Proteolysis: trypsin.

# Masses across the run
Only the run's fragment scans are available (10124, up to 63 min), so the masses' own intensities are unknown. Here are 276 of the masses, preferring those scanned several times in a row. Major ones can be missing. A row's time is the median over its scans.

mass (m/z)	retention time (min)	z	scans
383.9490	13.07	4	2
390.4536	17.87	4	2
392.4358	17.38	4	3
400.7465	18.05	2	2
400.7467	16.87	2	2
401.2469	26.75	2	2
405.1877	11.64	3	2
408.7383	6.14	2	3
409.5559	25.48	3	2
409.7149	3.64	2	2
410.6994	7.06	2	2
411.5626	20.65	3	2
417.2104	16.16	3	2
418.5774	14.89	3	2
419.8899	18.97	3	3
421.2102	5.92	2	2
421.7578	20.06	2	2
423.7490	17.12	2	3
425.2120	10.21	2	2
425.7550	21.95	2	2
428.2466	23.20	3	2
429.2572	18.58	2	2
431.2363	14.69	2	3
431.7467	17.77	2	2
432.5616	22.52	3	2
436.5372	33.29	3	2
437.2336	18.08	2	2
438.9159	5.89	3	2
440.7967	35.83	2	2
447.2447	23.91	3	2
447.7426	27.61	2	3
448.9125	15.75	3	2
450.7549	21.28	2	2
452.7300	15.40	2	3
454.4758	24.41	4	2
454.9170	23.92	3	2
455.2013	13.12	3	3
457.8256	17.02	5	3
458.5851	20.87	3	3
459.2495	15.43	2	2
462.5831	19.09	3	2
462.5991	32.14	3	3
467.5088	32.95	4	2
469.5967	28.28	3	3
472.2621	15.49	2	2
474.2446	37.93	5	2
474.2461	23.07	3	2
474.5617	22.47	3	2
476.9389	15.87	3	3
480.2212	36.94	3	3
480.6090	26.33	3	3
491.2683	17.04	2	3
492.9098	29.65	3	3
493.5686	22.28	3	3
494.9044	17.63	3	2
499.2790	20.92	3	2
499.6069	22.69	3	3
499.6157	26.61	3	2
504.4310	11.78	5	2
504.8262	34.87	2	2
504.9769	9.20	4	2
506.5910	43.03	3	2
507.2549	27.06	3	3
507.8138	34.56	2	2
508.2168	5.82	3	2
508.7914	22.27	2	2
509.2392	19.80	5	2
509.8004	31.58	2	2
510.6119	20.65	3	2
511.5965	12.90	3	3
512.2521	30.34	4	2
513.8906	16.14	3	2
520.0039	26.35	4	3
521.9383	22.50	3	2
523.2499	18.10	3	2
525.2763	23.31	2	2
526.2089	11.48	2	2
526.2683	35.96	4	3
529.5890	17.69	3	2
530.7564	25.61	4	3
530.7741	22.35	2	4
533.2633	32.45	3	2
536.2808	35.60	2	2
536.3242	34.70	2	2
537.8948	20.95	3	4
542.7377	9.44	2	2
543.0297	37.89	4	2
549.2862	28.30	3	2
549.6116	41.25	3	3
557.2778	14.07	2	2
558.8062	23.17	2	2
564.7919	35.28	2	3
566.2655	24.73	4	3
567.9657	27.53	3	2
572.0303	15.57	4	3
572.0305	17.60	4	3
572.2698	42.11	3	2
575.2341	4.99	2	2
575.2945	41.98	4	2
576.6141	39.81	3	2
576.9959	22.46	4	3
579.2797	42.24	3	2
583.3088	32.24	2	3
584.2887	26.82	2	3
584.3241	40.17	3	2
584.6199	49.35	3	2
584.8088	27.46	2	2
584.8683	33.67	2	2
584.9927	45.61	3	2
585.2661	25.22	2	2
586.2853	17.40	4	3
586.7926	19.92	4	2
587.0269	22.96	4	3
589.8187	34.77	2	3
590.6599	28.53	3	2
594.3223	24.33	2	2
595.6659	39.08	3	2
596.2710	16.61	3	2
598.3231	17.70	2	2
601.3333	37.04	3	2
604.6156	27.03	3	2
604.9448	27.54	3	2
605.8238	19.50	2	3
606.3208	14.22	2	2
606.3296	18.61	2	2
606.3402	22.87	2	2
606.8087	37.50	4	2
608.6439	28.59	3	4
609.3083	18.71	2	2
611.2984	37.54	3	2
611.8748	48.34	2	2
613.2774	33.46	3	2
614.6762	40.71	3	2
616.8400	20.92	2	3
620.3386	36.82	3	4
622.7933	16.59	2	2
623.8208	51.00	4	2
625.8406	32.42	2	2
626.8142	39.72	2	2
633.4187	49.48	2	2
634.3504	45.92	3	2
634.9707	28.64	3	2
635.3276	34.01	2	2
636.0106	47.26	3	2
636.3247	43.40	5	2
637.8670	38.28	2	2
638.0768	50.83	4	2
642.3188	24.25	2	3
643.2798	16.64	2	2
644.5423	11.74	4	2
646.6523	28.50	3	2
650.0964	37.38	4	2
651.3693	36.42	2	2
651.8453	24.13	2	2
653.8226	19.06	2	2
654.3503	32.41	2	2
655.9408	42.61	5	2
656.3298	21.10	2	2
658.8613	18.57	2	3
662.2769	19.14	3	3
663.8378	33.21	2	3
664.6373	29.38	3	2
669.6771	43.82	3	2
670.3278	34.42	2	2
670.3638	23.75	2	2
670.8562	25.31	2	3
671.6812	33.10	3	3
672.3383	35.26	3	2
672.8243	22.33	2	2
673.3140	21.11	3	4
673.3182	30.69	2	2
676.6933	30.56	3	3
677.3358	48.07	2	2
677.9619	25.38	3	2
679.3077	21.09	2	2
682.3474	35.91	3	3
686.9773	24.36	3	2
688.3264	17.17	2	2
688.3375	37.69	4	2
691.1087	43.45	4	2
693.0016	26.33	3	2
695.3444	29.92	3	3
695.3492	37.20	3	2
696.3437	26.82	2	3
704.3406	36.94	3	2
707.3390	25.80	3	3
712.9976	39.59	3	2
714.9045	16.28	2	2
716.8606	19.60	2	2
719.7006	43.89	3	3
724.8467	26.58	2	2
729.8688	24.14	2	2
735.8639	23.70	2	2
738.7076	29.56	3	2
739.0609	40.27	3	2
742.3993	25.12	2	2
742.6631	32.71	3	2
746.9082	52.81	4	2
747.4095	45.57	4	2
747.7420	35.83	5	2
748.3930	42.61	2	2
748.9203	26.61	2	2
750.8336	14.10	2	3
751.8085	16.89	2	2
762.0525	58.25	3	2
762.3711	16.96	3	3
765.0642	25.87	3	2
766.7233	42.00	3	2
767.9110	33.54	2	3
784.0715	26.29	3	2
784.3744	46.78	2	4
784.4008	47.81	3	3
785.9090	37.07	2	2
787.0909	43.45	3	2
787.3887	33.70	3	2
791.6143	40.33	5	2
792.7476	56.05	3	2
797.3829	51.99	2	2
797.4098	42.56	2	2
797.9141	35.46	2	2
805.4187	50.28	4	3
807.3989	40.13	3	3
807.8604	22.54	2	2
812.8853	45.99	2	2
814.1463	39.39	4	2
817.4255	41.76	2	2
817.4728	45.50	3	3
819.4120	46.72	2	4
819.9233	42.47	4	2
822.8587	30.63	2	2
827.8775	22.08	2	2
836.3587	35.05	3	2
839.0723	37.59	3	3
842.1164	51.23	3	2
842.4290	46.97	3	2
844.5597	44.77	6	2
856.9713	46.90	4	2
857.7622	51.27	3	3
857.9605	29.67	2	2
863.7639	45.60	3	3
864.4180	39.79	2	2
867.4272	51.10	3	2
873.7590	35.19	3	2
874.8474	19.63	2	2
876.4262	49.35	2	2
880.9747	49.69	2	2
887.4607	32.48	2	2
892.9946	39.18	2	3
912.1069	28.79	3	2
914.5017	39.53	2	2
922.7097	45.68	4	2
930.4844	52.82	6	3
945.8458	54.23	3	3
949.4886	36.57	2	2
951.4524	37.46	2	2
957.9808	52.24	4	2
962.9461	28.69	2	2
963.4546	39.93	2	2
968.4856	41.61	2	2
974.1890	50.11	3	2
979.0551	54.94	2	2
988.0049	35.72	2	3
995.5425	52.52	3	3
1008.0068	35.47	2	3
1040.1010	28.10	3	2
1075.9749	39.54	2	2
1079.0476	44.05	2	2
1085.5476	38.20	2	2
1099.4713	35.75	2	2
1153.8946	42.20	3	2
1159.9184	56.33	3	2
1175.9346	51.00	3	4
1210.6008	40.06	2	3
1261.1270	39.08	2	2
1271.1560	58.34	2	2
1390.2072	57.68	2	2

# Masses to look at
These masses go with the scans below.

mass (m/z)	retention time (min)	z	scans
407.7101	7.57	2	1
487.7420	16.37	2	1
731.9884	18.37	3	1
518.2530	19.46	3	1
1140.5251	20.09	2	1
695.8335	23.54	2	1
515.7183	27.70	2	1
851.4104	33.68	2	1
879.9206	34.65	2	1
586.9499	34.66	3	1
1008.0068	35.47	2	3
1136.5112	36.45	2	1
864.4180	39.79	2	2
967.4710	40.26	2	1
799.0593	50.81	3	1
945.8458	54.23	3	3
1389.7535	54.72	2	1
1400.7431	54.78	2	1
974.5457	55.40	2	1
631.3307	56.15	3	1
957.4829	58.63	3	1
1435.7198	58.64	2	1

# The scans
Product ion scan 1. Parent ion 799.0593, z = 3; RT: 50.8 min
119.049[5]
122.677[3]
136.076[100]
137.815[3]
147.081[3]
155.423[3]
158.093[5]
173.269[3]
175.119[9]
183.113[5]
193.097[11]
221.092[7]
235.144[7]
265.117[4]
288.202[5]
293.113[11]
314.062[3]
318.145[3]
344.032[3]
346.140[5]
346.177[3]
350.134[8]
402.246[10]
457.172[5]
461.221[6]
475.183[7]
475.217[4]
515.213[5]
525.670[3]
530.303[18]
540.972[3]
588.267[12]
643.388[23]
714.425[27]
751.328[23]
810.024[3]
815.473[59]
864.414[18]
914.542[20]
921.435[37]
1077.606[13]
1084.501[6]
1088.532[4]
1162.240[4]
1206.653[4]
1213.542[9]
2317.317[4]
Suggested sequence: MAGKPTLHYFN(+0.98)GRGRMEC(+57.02)IR (0.25); or MAGKPTLHYFNGRGRMEC(+57.02)IR isolated at M+1 (0.10)
Peak annotations (top candidate): 175.12 is y1 +R; 288.20 is y2 +I; 864.41 is y6; 921.44 is y7 +G; 461.22 is y7²⁺; 158.09 is y1-NH3; 1088.53 is y18-NH3²⁺; 136.08 is immonium Y

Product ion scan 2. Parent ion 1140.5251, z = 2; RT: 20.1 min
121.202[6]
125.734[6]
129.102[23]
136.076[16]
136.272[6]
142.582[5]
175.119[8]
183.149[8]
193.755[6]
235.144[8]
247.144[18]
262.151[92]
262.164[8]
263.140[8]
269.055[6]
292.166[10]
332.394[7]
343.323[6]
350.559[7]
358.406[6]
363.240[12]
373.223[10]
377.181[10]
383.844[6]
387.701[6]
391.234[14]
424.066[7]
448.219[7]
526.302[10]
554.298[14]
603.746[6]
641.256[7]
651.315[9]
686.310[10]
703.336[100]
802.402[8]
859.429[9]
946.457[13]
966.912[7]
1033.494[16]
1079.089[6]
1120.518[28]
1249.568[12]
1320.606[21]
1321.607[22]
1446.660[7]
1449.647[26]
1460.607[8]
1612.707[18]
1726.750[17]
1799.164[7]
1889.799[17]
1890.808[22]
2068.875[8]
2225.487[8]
Suggested sequence: KYVYNYEAESSSGVPGTADSR (0.99)
Peak annotations: 175.12 is y1 +R; 262.15 is y2 +S; 377.18 is y3 +D; 448.22 is y4 +A; 703.34 is y7 +PGT; 802.40 is y8 +V; 859.43 is y9 +G; 946.46 is y10 +S; 1033.49 is y11 +S; 1120.52 is y12 +S; 1249.57 is y13 +E; 1320.61 is y14 +A; 1449.65 is y15 +E; 1612.71 is y16 +Y; 1726.75 is y17 +N; 1889.80 is y18 +Y; 292.17 is b2 +KY; 391.23 is b3 +V; 554.30 is b4 +Y; 686.31 is y7-NH3; 373.22 is b3-H2O; 651.32 is b5-NH3; 363.24 is a3; 526.30 is a4; 235.14 is internal YV-CO; 263.14 is internal YV; 136.08 is immonium Y; 1321.61 is y14 iso1; 1890.81 is y18 iso1

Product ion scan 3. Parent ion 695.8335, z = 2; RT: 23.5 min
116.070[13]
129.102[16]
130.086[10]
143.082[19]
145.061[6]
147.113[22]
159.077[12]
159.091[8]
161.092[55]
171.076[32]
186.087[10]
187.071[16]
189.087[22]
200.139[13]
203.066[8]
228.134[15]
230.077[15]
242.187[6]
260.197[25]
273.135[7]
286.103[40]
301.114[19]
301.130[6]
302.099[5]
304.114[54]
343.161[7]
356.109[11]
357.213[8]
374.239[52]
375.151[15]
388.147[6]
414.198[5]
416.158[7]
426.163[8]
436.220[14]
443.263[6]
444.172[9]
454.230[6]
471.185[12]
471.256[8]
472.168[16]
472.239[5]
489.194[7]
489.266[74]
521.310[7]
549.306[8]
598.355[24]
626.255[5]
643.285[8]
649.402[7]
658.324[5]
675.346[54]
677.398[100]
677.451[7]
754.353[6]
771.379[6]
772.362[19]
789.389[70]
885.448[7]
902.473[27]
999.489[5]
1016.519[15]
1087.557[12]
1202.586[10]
Suggested sequence: TSDANINWN(+0.98)NLK (0.90); or TSDANINWNN(+0.98)LK (0.05)
Peak annotations (top candidate): 147.11 is y1 +K; 260.20 is y2 +L; 374.24 is y3 +N; 489.27 is y4 +N(+0.98); 675.35 is y5 +W; 789.39 is y6 +N; 902.47 is y7 +I; 1016.52 is y8 +N; 1087.56 is y9 +A; 1202.59 is y10 +D; 189.09 is b2 +TS; 304.11 is b3 +D; 375.15 is b4 +A; 489.19 is b5 +N; 129.10 is y1-H2O; 130.09 is y1-NH3; 242.19 is y2-H2O; 357.21 is y3-NH3; 471.26 is y4-H2O; 472.24 is y4-NH3; 658.32 is y5-NH3; 772.36 is y6-NH3; 885.45 is y7-NH3; 999.49 is y8-NH3; 171.08 is b2-H2O; 286.10 is b3-H2O; 471.19 is b5-H2O; 472.17 is b5-NH3; 161.09 is a2; 159.08 is internal DA-CO; 186.09 is internal AN; 187.07 is internal DA; 200.14 is internal NI-CO; 203.07 is internal SD; 228.13 is internal NI; 230.08 is internal N(+0.98)N; 273.14 is internal NW-CO; 301.11 is internal DAN; 301.13 is internal NW; 343.16 is internal N(+0.98)NL; 388.15 is internal SDAN; 414.20 is internal DANI; 416.16 is internal NWN(+0.98); 159.09 is immonium W

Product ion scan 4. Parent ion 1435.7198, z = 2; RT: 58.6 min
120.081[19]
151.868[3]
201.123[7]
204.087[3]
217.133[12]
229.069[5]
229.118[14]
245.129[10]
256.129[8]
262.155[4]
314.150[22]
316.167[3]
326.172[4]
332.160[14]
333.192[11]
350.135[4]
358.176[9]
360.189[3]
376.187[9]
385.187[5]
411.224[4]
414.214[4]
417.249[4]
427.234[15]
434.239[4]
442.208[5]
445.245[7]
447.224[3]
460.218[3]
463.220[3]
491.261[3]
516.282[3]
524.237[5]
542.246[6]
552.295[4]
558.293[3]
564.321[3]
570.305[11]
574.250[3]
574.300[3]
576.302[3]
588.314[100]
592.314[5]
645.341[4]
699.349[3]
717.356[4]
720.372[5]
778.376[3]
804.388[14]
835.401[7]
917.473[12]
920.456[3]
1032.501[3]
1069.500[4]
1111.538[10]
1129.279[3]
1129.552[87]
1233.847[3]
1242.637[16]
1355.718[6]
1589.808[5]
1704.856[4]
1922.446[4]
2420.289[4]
Suggested sequence: EVFAPFSIFQDSFLIPDISEPGTWK (0.99)
Peak annotations: 333.19 is y2 +WK; 434.24 is y3 +T; 491.26 is y4 +G; 588.31 is y5 +P; 717.36 is y6 +E; 804.39 is y7 +S; 917.47 is y8 +I; 1032.50 is y9 +D; 1129.55 is y10 +P; 1242.64 is y11 +I; 1355.72 is y12 +L; 1589.81 is y14 +SF; 1704.86 is y15 +D; 229.12 is b2 +EV; 376.19 is b3 +F; 447.22 is b4 +A; 778.38 is b7 +PFS; 316.17 is y2-NH3; 570.31 is y5-H2O; 699.35 is y6-H2O; 1111.54 is y10-H2O; 358.18 is b3-H2O; 201.12 is a2; 217.13 is internal PF-CO; 245.13 is internal PF; 256.13 is internal PGT; 314.15 is internal PFS-H2O; 326.17 is internal IPD; 332.16 is internal PFS; 350.14 is internal DSF; 442.21 is internal PGTW; 445.25 is internal PFSI; 463.22 is internal DSFL; 542.25 is internal PDISE; 592.31 is internal PFSIF; 720.37 is internal PFSIFQ; 120.08 is immonium F

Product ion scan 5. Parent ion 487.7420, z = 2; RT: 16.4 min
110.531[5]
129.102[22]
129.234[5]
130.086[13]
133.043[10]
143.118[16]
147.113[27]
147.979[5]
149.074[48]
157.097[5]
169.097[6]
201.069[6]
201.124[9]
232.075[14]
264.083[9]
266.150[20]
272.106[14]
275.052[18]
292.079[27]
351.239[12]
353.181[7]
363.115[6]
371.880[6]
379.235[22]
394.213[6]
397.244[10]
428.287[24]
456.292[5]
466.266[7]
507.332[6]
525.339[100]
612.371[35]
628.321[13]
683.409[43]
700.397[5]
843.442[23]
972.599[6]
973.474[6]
Suggested sequence: MC(+57.02)ASPPAIK (0.99)
Peak annotations: 147.11 is y1 +K; 428.29 is y4 +PAI; 525.34 is y5 +P; 612.37 is y6 +S; 683.41 is y7 +A; 843.44 is y8 +C(+57.02); 292.08 is b2 +MC(+57.02); 363.12 is b3 +A; 129.10 is y1-H2O; 130.09 is y1-NH3; 264.08 is a2; 169.10 is internal PA; 232.08 is internal C(+57.02)A; 266.15 is internal PPA; 353.18 is internal ASPP; 379.24 is internal PPAI; 133.04 is immonium C(cam)

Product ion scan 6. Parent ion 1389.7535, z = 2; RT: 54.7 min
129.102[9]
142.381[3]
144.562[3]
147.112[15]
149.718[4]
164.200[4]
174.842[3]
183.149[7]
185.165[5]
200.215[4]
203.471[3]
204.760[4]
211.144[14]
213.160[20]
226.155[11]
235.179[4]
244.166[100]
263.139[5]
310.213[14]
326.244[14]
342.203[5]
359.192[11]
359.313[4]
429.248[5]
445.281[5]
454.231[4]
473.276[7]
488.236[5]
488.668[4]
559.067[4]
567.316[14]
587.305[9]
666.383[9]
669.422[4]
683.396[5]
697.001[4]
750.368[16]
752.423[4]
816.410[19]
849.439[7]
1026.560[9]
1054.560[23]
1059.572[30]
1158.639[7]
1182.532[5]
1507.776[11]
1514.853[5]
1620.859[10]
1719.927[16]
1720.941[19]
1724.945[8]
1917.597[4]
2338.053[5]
Suggested sequence: IVLLDESFHPLNELVPLVYVEDPK (0.99)
Peak annotations: 147.11 is y1 +K; 244.17 is y2 +P; 359.19 is y3 +D; 488.24 is y4 +E; 587.31 is y5 +V; 750.37 is y6 +Y; 849.44 is y7 +V; 1059.57 is y9 +PL; 1158.64 is y10 +V; 1724.95 is y15; 213.16 is b2 +IV; 326.24 is b3 +L; 683.40 is b6 +LDE; 1054.56 is b9 +SFH; 1507.78 is b13; 1620.86 is b14 +L; 1719.93 is b15 +V; 129.10 is y1-H2O; 226.16 is y2-H2O; 752.42 is b7-H2O; 185.17 is a2; 1026.56 is a9; 183.15 is internal PL-CO; 211.14 is internal PL; 263.14 is internal VY; 310.21 is internal LVP; 342.20 is internal LLD; 454.23 is internal PLNE; 473.28 is internal PLVY; 567.32 is internal PLNEL; 666.38 is internal PLNELV; 1720.94 is b15 iso1

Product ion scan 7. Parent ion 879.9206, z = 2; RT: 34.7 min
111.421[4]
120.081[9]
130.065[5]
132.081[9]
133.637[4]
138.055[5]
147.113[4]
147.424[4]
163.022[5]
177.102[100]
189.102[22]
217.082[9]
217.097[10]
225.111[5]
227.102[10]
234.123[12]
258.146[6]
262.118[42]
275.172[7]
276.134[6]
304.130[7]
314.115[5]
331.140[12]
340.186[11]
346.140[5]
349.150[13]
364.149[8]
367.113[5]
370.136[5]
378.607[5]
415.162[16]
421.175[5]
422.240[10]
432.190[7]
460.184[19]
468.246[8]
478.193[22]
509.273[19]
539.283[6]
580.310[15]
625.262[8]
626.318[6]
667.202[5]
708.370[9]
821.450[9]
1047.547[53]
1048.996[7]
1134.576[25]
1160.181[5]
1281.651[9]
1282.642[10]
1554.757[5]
Suggested sequence: (+57.02)-FGSEFSPELQASFQK (0.90)
Peak annotations: 147.11 is y1 +K; 275.17 is y2 +Q; 422.24 is y3 +F; 509.27 is y4 +S; 580.31 is y5 +A; 708.37 is y6 +Q; 821.45 is y7 +L; 1047.55 is y9 +PE; 1134.58 is y10 +S; 1281.65 is y11 +F; 1554.76 is y14 +GSE; 262.12 is b2 +(+57.02)-FG; 349.15 is b3 +S; 478.19 is b4 +E; 625.26 is b5 +F; 258.15 is y2-NH3; 331.14 is b3-H2O; 460.18 is b4-H2O; 177.10 is a1; 234.12 is a2; 217.08 is internal SE; 227.10 is internal PE; 276.13 is internal FQ; 340.19 is internal PEL; 346.14 is internal SEF-H2O; 364.15 is internal SEF; 421.18 is internal GSEF; 468.25 is internal PELQ; 539.28 is internal PELQA; 626.32 is internal PELQAS; 120.08 is immonium F

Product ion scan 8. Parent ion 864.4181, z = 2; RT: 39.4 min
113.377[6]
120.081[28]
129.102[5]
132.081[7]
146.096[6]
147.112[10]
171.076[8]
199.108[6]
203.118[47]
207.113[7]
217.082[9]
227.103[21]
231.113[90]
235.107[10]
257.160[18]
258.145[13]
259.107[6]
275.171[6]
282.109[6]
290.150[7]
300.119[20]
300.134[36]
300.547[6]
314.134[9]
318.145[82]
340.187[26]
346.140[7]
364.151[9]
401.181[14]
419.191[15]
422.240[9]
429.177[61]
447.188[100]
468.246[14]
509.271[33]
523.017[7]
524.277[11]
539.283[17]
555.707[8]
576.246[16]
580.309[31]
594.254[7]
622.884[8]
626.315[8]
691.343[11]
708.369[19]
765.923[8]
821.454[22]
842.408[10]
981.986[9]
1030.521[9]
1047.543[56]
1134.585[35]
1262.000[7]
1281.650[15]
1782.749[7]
Compared with scan 7, the neutral mass is about 31.01 Da lighter. Recurring here: that scan's y3, y4, y5, y6, y7, y9, y10 and y11. Shifted by that mass: scan 7's b2 to 231.11, b3 to 318.15, b4 to 447.19, b5 to 594.25.
Suggested sequence: (+26.02)-FGSEFSPELQASFQK (0.90)
Peak annotations: 147.11 is y1 +K; 275.17 is y2 +Q; 422.24 is y3 +F; 509.27 is y4 +S; 580.31 is y5 +A; 708.37 is y6 +Q; 821.45 is y7 +L; 1047.54 is y9 +PE; 524.28 is y9²⁺; 1134.59 is y10 +S; 1281.65 is y11 +F; 231.11 is b2 +(+26.02)-FG; 318.15 is b3 +S; 447.19 is b4 +E; 594.25 is b5 +F; 129.10 is y1-H2O; 257.16 is y2-H2O; 258.15 is y2-NH3; 691.34 is y6-NH3; 1030.52 is y9-NH3; 300.13 is b3-H2O; 429.18 is b4-H2O; 576.25 is b5-H2O; 146.10 is a1; 203.12 is a2; 290.15 is a3; 419.19 is a4; 199.11 is internal PE-CO; 207.11 is internal FS-CO; 217.08 is internal SE; 227.10 is internal PE; 235.11 is internal FS; 314.13 is internal SPE; 340.19 is internal PEL; 346.14 is internal SEF-H2O; 364.15 is internal SEF; 468.25 is internal PELQ; 539.28 is internal PELQA; 626.32 is internal PELQAS; 120.08 is immonium F

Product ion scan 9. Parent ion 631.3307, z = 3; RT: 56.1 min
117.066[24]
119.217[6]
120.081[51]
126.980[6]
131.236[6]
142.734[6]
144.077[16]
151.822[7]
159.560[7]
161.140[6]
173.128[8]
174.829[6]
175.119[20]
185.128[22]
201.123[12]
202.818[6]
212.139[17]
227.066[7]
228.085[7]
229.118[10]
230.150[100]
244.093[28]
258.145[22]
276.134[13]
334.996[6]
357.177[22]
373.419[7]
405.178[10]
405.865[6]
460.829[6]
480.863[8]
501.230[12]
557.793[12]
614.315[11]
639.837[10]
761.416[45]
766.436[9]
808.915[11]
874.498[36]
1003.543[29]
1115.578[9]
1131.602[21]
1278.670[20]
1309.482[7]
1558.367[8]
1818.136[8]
Suggested sequence: (+57.02)-SLQDIFQEIESELKR (0.60); or SLQD(+57.02)IFQEIESELKR (0.10)
Peak annotations (top candidate): 175.12 is y1 +R; 761.42 is y6; 874.50 is y7 +I; 1003.54 is y8 +E; 1131.60 is y9 +Q; 1278.67 is y10 +F; 639.84 is y10²⁺; 258.15 is b2 +(+57.02)-SL; 501.23 is b4 +QD; 614.32 is b5 +I; 557.79 is y9-NH3²⁺; 808.92 is y13-H2O²⁺; 117.07 is a1; 230.15 is a2; 201.12 is internal DI-CO; 229.12 is internal DI; 244.09 is internal QD; 276.13 is internal FQ; 357.18 is internal LQD; 405.18 is internal FQE; 120.08 is immonium F

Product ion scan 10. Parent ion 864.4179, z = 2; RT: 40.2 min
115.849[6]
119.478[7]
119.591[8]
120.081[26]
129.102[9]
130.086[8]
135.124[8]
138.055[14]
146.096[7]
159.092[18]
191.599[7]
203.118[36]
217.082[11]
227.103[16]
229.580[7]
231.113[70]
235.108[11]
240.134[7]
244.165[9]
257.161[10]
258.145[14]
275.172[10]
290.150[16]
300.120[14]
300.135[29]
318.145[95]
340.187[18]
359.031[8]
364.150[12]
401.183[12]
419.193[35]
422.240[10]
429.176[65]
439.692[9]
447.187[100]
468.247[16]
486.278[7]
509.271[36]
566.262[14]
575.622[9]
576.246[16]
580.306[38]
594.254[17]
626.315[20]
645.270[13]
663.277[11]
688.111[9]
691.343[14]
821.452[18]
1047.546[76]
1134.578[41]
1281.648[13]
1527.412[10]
Suggested sequence: none found

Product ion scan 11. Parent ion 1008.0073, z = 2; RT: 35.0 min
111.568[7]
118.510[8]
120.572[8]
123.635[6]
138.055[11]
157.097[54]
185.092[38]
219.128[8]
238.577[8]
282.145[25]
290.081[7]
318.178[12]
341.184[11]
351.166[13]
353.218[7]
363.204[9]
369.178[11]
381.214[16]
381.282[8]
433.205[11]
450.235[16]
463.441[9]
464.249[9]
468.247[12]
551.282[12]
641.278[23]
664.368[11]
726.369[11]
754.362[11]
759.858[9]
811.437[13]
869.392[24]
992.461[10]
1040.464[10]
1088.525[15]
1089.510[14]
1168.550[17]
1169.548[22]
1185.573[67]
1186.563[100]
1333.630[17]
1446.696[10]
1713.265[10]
Suggested sequence: SPPSVTLFPPSTEELN(+0.98)GNK (0.90)
Peak annotations: 318.18 is y3 +GNK; 433.21 is y4 +N(+0.98); 992.46 is y9; 1089.51 is y10 +P; 1186.56 is y11 +P; 1333.63 is y12 +F; 1446.70 is y13 +L; 185.09 is b2 +SP; 282.15 is b3 +P; 369.18 is b4 +S; 468.25 is b5 +V; 1168.55 is y11-H2O; 1169.55 is y11-NH3; 351.17 is b4-H2O; 450.24 is b5-H2O; 551.28 is b6-H2O; 664.37 is b7-H2O; 811.44 is b8-H2O; 157.10 is a2; 341.18 is a4; 381.21 is internal PPSV; 641.28 is internal PPSTEE

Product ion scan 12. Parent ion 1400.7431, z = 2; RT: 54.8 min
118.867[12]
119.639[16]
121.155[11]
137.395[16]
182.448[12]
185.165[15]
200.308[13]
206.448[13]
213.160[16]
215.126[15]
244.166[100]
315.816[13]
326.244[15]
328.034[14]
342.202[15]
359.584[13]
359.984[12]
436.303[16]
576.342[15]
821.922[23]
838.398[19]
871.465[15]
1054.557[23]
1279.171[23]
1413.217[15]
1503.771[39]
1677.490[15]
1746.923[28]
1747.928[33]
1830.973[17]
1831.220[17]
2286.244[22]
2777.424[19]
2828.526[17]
Suggested sequence: IVLLDESFHPLNELVPLVYVEDPK with a sodium ion in place of a proton (+21.982 Da); the site is not settled (0.40)
Peak annotations: 244.17 is y2 +PK; 1746.92 is y15; 213.16 is b2 +IV; 326.24 is b3 +L; 1054.56 is b9; 821.92 is b14²⁺; 871.47 is b15²⁺ +V; 1279.17 is b22²⁺; 185.17 is a2; 342.20 is internal LLD; 1747.93 is y15 iso1

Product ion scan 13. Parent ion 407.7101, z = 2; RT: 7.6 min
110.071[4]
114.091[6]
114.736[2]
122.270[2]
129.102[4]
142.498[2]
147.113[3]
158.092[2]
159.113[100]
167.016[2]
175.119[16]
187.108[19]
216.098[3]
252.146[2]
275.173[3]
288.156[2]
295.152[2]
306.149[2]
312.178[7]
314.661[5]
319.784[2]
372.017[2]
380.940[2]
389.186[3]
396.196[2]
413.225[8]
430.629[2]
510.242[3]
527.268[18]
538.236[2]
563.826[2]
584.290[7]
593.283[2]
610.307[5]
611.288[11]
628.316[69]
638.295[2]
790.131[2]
Suggested sequence: SVTNTHR (0.99)
Peak annotations: 175.12 is y1 +R; 312.18 is y2 +H; 413.23 is y3 +T; 527.27 is y4 +N; 628.32 is y5 +T; 314.66 is y5²⁺; 187.11 is b2 +SV; 288.16 is b3 +T; 158.09 is y1-NH3; 295.15 is y2-NH3; 396.20 is y3-NH3; 510.24 is y4-NH3; 610.31 is y5-H2O; 611.29 is y5-NH3; 306.15 is y5-NH3²⁺; 159.11 is a2; 216.10 is internal TN; 110.07 is immonium H

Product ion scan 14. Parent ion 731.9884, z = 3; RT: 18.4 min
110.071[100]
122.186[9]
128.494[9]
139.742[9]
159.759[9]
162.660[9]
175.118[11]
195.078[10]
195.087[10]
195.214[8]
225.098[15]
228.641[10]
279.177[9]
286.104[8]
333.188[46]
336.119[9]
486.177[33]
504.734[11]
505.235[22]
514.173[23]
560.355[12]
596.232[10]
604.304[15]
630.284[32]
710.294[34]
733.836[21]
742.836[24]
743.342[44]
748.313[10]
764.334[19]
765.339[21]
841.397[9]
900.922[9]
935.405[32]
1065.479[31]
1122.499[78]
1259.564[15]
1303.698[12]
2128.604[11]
Suggested sequence: TC(+57.02)DHPVPQHGGPFC(+57.02)VGDGTR (0.99)
Peak annotations: 175.12 is y1 +R; 333.19 is y3 +GT; 505.24 is y5 +GD; 604.30 is y6 +V; 764.33 is y7 +C(+57.02); 504.73 is y9²⁺ +PF; 1065.48 is y10 +G; 1122.50 is y11 +G; 1259.56 is y12 +H; 630.28 is y12²⁺; 742.84 is y14²⁺ +PQ; 514.17 is b4; 710.29 is b6 +PV; 935.41 is b8 +PQ; 733.84 is y14-H2O²⁺; 900.92 is y17-NH3²⁺; 486.18 is a4; 195.09 is internal HG; 110.07 is immonium H

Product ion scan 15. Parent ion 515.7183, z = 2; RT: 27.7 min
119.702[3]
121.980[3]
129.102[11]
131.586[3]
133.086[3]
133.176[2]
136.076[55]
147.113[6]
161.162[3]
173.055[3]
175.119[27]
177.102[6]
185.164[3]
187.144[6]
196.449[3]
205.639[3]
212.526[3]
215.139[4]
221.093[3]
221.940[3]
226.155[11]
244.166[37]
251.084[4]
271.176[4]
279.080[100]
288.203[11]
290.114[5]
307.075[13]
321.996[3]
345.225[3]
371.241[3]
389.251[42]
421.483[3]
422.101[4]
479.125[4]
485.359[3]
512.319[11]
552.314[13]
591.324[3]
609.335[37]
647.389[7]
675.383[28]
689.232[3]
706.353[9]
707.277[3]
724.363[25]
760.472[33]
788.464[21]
Suggested sequence: C(+39.99)YDGYTLR (0.75)
Peak annotations: 175.12 is y1 +R; 288.20 is y2 +L; 389.25 is y3 +T; 552.31 is y4 +Y; 609.34 is y5 +G; 724.36 is y6 +D; 307.08 is b2 +C(+39.99)Y; 422.10 is b3 +D; 479.13 is b4 +G; 271.18 is y2-NH3; 371.24 is y3-H2O; 591.32 is y5-H2O; 706.35 is y6-H2O; 279.08 is a2; 173.06 is internal DG; 187.14 is internal TL-CO; 215.14 is internal TL; 221.09 is internal GY; 136.08 is immonium Y

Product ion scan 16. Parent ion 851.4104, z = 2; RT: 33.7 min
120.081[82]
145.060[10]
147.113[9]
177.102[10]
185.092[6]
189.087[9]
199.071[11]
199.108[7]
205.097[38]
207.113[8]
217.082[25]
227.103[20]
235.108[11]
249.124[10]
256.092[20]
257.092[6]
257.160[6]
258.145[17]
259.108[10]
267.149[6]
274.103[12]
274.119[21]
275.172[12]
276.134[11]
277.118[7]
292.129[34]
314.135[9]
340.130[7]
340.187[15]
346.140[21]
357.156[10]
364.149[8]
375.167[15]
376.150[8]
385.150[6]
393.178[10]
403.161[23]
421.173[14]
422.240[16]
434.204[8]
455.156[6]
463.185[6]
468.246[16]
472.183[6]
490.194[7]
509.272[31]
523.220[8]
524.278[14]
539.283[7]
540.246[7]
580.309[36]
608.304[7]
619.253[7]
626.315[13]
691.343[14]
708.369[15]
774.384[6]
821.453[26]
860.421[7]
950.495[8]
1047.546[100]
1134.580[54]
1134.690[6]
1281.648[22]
Relative to scan 7, this peptide measures about 57.02 Da lighter. Shared peaks include that scan's y3, y4, y5, y6, y7, y9, y10 and y11. Shifted by that mass: that scan's b2 to 205.10, b3 to 292.13, b4 to 421.17.
Suggested sequence: FGSEFSPELQASFQK (0.99)
Peak annotations: 147.11 is y1 +K; 275.17 is y2 +Q; 422.24 is y3 +F; 509.27 is y4 +S; 580.31 is y5 +A; 708.37 is y6 +Q; 821.45 is y7 +L; 950.50 is y8 +E; 1047.55 is y9 +P; 524.28 is y9²⁺; 1134.58 is y10 +S; 1281.65 is y11 +F; 205.10 is b2 +FG; 292.13 is b3 +S; 421.17 is b4 +E; 257.16 is y2-H2O; 258.15 is y2-NH3; 691.34 is y6-NH3; 274.12 is b3-H2O; 403.16 is b4-H2O; 177.10 is a2; 393.18 is a4; 145.06 is internal GS; 185.09 is internal SP; 189.09 is internal SE-CO; 199.07 is internal SE-H2O; 199.11 is internal PE-CO; 207.11 is internal FS-CO; 217.08 is internal SE; 227.10 is internal PE; 235.11 is internal FS; 249.12 is internal EF-CO; 256.09 is internal GSE-H2O; 259.11 is internal EF-H2O; 274.10 is internal GSE; 276.13 is internal FQ; 277.12 is internal EF; 314.14 is internal SPE; 340.19 is internal PEL; 346.14 is internal SEF-H2O; 364.15 is internal SEF; 434.20 is internal QASF; 468.25 is internal PELQ; 539.28 is internal PELQA; 626.32 is internal PELQAS; 120.08 is immonium F

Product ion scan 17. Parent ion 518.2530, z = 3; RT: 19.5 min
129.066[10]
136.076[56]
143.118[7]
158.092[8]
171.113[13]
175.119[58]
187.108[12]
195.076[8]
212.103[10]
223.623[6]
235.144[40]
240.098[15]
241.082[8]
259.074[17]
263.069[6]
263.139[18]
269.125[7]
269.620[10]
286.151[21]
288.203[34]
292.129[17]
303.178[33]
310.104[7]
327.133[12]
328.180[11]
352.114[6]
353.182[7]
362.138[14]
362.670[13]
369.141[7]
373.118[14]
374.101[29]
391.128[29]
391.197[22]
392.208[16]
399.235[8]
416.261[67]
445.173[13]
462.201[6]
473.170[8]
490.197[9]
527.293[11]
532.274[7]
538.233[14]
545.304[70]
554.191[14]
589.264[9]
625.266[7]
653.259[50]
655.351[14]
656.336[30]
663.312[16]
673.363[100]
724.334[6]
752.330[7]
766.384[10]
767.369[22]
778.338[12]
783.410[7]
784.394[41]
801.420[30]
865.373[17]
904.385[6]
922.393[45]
Suggested sequence: VYQM(+15.99)DVQQELQR (0.99)
Peak annotations: 175.12 is y1 +R; 303.18 is y2 +Q; 416.26 is y3 +L; 545.30 is y4 +E; 673.36 is y5 +Q; 801.42 is y6 +Q; 263.14 is b2 +VY; 391.20 is b3 +Q; 538.23 is b4 +M(+15.99); 653.26 is b5 +D; 752.33 is b6 +V; 158.09 is y1-NH3; 286.15 is y2-NH3; 399.24 is y3-NH3; 527.29 is y4-H2O; 655.35 is y5-H2O; 656.34 is y5-NH3; 328.18 is y5-H2O²⁺; 783.41 is y6-H2O; 784.39 is y6-NH3; 392.21 is y6-H2O²⁺; 589.26 is b5-CH4SO; 235.14 is a2; 625.27 is a5; 724.33 is a6; 263.07 is internal M(+15.99)D; 292.13 is internal YQ; 362.14 is internal M(+15.99)DV; 391.13 is internal QM(+15.99)D; 490.20 is internal QM(+15.99)DV; 554.19 is internal YQM(+15.99)D; 136.08 is immonium Y
Another precursor seems to contribute: LGSDMEDLR (2+), giving 171.11 is b2; 288.20 is y2; 532.27 is y4; 663.31 is y5; 778.34 is y6; 865.37 is y7; 922.39 is y8

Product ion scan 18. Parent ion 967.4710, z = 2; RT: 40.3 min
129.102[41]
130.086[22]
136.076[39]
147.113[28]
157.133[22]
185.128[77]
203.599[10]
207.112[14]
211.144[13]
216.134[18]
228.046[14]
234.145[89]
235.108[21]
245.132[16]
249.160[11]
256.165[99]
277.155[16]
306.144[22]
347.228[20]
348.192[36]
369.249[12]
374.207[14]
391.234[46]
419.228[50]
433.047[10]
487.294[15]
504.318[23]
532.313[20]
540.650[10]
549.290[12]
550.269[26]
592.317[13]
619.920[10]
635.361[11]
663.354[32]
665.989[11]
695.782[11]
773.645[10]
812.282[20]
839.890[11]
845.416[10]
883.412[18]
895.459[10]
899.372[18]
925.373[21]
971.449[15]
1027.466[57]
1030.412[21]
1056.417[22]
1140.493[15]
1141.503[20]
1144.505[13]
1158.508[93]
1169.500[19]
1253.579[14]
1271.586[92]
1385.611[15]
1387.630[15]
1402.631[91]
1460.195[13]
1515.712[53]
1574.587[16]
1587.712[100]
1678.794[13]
Suggested sequence: LAAYLMLMGSPSQSDISK with a sodium ion in place of a proton (+21.982 Da) (unlocalised) (0.90)
Peak annotations: 147.11 is y1 +K; 234.15 is y2 +S; 347.23 is y3 +I; 883.41 is y8; 1027.47 is y10 +GS; 1158.51 is y11 +M; 1271.59 is y12 +L; 1402.63 is y13 +M; 1515.71 is y14 +L; 839.89 is y15²⁺ +Y; 185.13 is b2 +LA; 256.17 is b3 +A; 419.23 is b4 +Y; 532.31 is b5 +L; 663.35 is b6 +M; 1587.71 is b15; 129.10 is y1-H2O; 130.09 is y1-NH3; 216.13 is y2-H2O; 1140.49 is y11-H2O; 1253.58 is y12-H2O; 1385.61 is y13-NH3; 157.13 is a2; 391.23 is a4; 504.32 is a5; 635.36 is a6; 207.11 is internal AY-CO; 235.11 is internal AY; 245.13 is internal LM; 249.16 is internal YL-CO; 277.16 is internal YL; 306.14 is internal AAY; 348.19 is internal AYL; 136.08 is immonium Y; 1141.50 is y11-H2O iso1

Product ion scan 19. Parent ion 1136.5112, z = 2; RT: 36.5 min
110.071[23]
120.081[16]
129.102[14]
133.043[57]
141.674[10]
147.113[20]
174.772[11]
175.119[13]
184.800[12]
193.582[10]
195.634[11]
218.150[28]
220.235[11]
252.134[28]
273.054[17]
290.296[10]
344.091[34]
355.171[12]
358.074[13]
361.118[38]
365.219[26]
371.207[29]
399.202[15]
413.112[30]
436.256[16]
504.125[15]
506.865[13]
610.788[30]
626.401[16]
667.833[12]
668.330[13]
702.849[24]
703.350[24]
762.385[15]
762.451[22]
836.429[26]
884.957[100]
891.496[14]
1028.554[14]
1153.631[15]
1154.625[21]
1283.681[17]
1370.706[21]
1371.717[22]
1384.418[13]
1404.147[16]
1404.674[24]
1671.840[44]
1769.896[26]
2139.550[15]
Suggested sequence: C(+39.99)EAC(+57.02)PPGFSGPTHEGVGLAFAK (0.75)
Peak annotations: 147.11 is y1 +K; 218.15 is y2 +A; 365.22 is y3 +F; 436.26 is y4 +A; 762.45 is y8; 891.50 is y9 +E; 1028.55 is y10 +H; 1283.68 is y13 +GPT; 1370.71 is y14 +S; 1671.84 is y17 +PGF; 836.43 is y17²⁺; 884.96 is y18²⁺ +P; 273.05 is b2 +C(+39.99)E; 344.09 is b3 +A; 504.13 is b4 +C(+57.02); 129.10 is y1-H2O; 252.13 is internal PPG; 361.12 is internal EAC(+57.02); 399.20 is internal PPGF; 110.07 is immonium H; 120.08 is immonium F; 133.04 is immonium C(cam); 1371.72 is y14 iso1

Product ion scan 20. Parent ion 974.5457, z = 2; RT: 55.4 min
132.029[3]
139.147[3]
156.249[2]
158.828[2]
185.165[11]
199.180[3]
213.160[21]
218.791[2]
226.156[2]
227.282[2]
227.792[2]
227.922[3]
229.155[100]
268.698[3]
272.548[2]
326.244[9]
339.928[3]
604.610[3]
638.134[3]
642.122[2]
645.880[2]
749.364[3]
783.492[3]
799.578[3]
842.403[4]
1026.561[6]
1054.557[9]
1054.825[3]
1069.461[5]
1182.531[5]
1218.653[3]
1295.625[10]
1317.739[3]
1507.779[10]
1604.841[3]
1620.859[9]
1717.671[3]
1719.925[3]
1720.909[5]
Relative to scan 6, this peptide measures about 830.42 Da lighter. Recurring here: scan 6's b2, b3, b9, b13, b14 and b15. Moved by the same mass: scan 6's y9 to 229.16 (y2 here).
Suggested sequence: IVLLDESFHPLNELVPL (0.85)
Peak annotations: 229.16 is y2 +PL; 213.16 is b2 +IV; 326.24 is b3 +L; 1054.56 is b9; 1507.78 is b13; 1620.86 is b14 +L; 1719.93 is b15 +V; 1604.84 is y14-H2O; 185.17 is a2; 1026.56 is a9

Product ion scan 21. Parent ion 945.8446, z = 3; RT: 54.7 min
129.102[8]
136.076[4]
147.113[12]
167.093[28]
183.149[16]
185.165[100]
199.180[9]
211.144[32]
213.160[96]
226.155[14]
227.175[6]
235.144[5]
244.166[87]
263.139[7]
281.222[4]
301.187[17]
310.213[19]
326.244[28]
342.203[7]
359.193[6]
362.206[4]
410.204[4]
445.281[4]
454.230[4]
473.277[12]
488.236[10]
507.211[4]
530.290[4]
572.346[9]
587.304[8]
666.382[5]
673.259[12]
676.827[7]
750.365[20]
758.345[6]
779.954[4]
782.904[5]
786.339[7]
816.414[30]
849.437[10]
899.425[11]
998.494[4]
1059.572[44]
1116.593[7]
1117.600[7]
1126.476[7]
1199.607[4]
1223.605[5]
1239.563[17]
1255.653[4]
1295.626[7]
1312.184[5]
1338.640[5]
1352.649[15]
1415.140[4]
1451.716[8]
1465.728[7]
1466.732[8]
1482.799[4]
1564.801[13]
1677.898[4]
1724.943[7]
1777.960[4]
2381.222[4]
Suggested sequence: IVLLDESFH(+57.02)PLNELVPLVYVEDPK (0.45); or IVLLD(+57.02)ESFHPLNELVPLVYVEDPK (0.15); or IVLLDE(+57.02)SFHPLNELVPLVYVEDPK (0.10)
Peak annotations (top candidate): 147.11 is y1 +K; 244.17 is y2 +P; 359.19 is y3 +D; 488.24 is y4 +E; 587.30 is y5 +V; 750.37 is y6 +Y; 849.44 is y7 +V; 1059.57 is y9 +PL; 530.29 is y9²⁺; 1724.94 is y15; 1255.65 is y21²⁺; 1312.18 is y22²⁺ +L; 213.16 is b2 +IV; 326.24 is b3 +L; 1564.80 is b13; 782.90 is b13²⁺; 1677.90 is b14 +L; 129.10 is y1-H2O; 226.16 is y2-H2O; 1116.59 is b19-NH3²⁺; 185.17 is a2; 183.15 is internal PL-CO; 199.18 is internal LL-CO; 211.14 is internal PL; 227.18 is internal LL; 235.14 is internal VY-CO; 263.14 is internal VY; 310.21 is internal LVP; 342.20 is internal LLD; 362.21 is internal VYV; 454.23 is internal PLNE; 473.28 is internal PLVY; 507.21 is internal YVED; 572.35 is internal PLVYV; 666.38 is internal PLNELV; 136.08 is immonium Y

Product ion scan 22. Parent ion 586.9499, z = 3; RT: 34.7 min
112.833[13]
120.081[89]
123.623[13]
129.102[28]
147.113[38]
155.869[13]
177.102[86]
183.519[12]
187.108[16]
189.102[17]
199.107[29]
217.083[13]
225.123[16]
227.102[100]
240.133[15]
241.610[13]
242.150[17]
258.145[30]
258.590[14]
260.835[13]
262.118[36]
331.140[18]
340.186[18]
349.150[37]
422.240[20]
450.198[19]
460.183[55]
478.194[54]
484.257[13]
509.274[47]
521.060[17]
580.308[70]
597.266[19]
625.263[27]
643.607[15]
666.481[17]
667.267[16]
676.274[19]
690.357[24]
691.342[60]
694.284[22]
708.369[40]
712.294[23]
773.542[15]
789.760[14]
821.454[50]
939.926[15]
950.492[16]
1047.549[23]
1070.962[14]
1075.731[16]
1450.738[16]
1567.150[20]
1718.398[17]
The same neutral mass as scan 7, at another charge and at about the same time. The peaks in common include scan 7's b5, y1, y3, y4, y5, y6, y7 and y9.
Suggested sequence: (+57.02)-FGSEFSPELQASFQK (0.75)
Peak annotations: 147.11 is y1 +K; 422.24 is y3 +FQ; 509.27 is y4 +S; 580.31 is y5 +A; 708.37 is y6 +Q; 821.45 is y7 +L; 950.49 is y8 +E; 1047.55 is y9 +P; 262.12 is b2 +(+57.02)-FG; 349.15 is b3 +S; 478.19 is b4 +E; 625.26 is b5 +F; 712.29 is b6 +S; 129.10 is y1-H2O; 258.15 is y2-NH3; 690.36 is y6-H2O; 691.34 is y6-NH3; 331.14 is b3-H2O; 460.18 is b4-H2O; 694.28 is b6-H2O; 177.10 is a1; 450.20 is a4; 597.27 is a5; 199.11 is internal PE-CO; 217.08 is internal SE; 227.10 is internal PE; 242.15 is internal LQ; 340.19 is internal PEL; 120.08 is immonium F

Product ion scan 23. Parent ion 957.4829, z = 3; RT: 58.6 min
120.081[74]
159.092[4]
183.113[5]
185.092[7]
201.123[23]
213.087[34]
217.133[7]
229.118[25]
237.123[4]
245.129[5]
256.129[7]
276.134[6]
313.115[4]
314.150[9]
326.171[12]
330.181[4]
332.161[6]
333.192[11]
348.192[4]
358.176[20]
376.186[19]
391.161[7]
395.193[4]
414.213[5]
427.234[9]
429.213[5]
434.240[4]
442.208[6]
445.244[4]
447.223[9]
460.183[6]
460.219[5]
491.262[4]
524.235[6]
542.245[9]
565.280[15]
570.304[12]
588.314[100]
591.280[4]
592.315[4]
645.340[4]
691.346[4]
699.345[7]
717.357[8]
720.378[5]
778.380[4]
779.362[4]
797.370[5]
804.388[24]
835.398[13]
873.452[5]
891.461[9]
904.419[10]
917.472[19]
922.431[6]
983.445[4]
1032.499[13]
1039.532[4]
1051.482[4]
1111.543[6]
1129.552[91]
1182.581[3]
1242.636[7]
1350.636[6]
The same neutral mass as scan 4, at another charge and at about the same time. Shared peaks include that scan's y4, y5, y6, y7, y8, y9, y10 and y11.
Suggested sequence: EVFAPFSIFQDSFLIPDISEPGTWK (0.99)
Peak annotations: 333.19 is y2 +WK; 434.24 is y3 +T; 491.26 is y4 +G; 588.31 is y5 +P; 717.36 is y6 +E; 804.39 is y7 +S; 917.47 is y8 +I; 1032.50 is y9 +D; 1129.55 is y10 +P; 565.28 is y10²⁺; 1242.64 is y11 +I; 229.12 is b2 +EV; 376.19 is b3 +F; 447.22 is b4 +A; 691.35 is b6 +PF; 778.38 is b7 +S; 891.46 is b8 +I; 570.30 is y5-H2O; 699.35 is y6-H2O; 1111.54 is y10-H2O; 358.18 is b3-H2O; 429.21 is b4-H2O; 873.45 is b8-H2O; 1350.64 is b12-H2O; 201.12 is a2; 348.19 is a3; 185.09 is internal PD-CO; 213.09 is internal PD; 217.13 is internal PF-CO; 245.13 is internal PF; 256.13 is internal PGT; 276.13 is internal FQ; 314.15 is internal PFS-H2O; 326.17 is internal IPD; 332.16 is internal PFS; 391.16 is internal FQD; 442.21 is internal PGTW; 445.24 is internal PFSI; 542.25 is internal PDISE; 592.32 is internal PFSIF; 120.08 is immonium F; 159.09 is immonium W

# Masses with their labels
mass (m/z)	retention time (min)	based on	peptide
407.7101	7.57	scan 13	SVTNTHR
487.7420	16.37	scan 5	MC(+57.02)ASPPAIK
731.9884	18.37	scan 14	TC(+57.02)DHPVPQHGGPFC(+57.02)VGDGTR
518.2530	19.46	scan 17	VYQM(+15.99)DVQQELQR
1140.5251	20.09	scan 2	KYVYNYEAESSSGVPGTADSR
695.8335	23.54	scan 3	TSDANINWN(+0.98)NLK (site uncertain)
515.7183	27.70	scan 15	C(+39.99)YDGYTLR (uncertain)
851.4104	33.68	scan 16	FGSEFSPELQASFQK
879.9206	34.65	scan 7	(+57.02)-FGSEFSPELQASFQK
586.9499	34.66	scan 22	(+57.02)-FGSEFSPELQASFQK (uncertain)
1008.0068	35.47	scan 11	SPPSVTLFPPSTEELN(+0.98)GNK
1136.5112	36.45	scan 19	C(+39.99)EAC(+57.02)PPGFSGPTHEGVGLAFAK (uncertain)
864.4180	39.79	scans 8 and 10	(+26.02)-FGSEFSPELQASFQK
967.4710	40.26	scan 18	LAAYLMLMGSPSQSDISK with a sodium ion in place of a proton (+21.982 Da) (unlocalised)
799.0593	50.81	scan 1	MAGKPTLHYFN(+0.98)GRGRMEC(+57.02)IR (only a guess)
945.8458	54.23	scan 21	IVLLDESFH(+57.02)PLNELVPLVYVEDPK (only a guess)
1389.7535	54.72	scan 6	IVLLDESFHPLNELVPLVYVEDPK
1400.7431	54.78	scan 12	IVLLDESFHPLNELVPLVYVEDPK plus a sodium ion in place of a proton (+21.982 Da), site not determined (only a guess)
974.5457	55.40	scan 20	IVLLDESFHPLNELVPL
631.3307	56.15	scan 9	(+57.02)-SLQDIFQEIESELKR (uncertain)
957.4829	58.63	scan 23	EVFAPFSIFQDSFLIPDISEPGTWK
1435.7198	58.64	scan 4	EVFAPFSIFQDSFLIPDISEPGTWK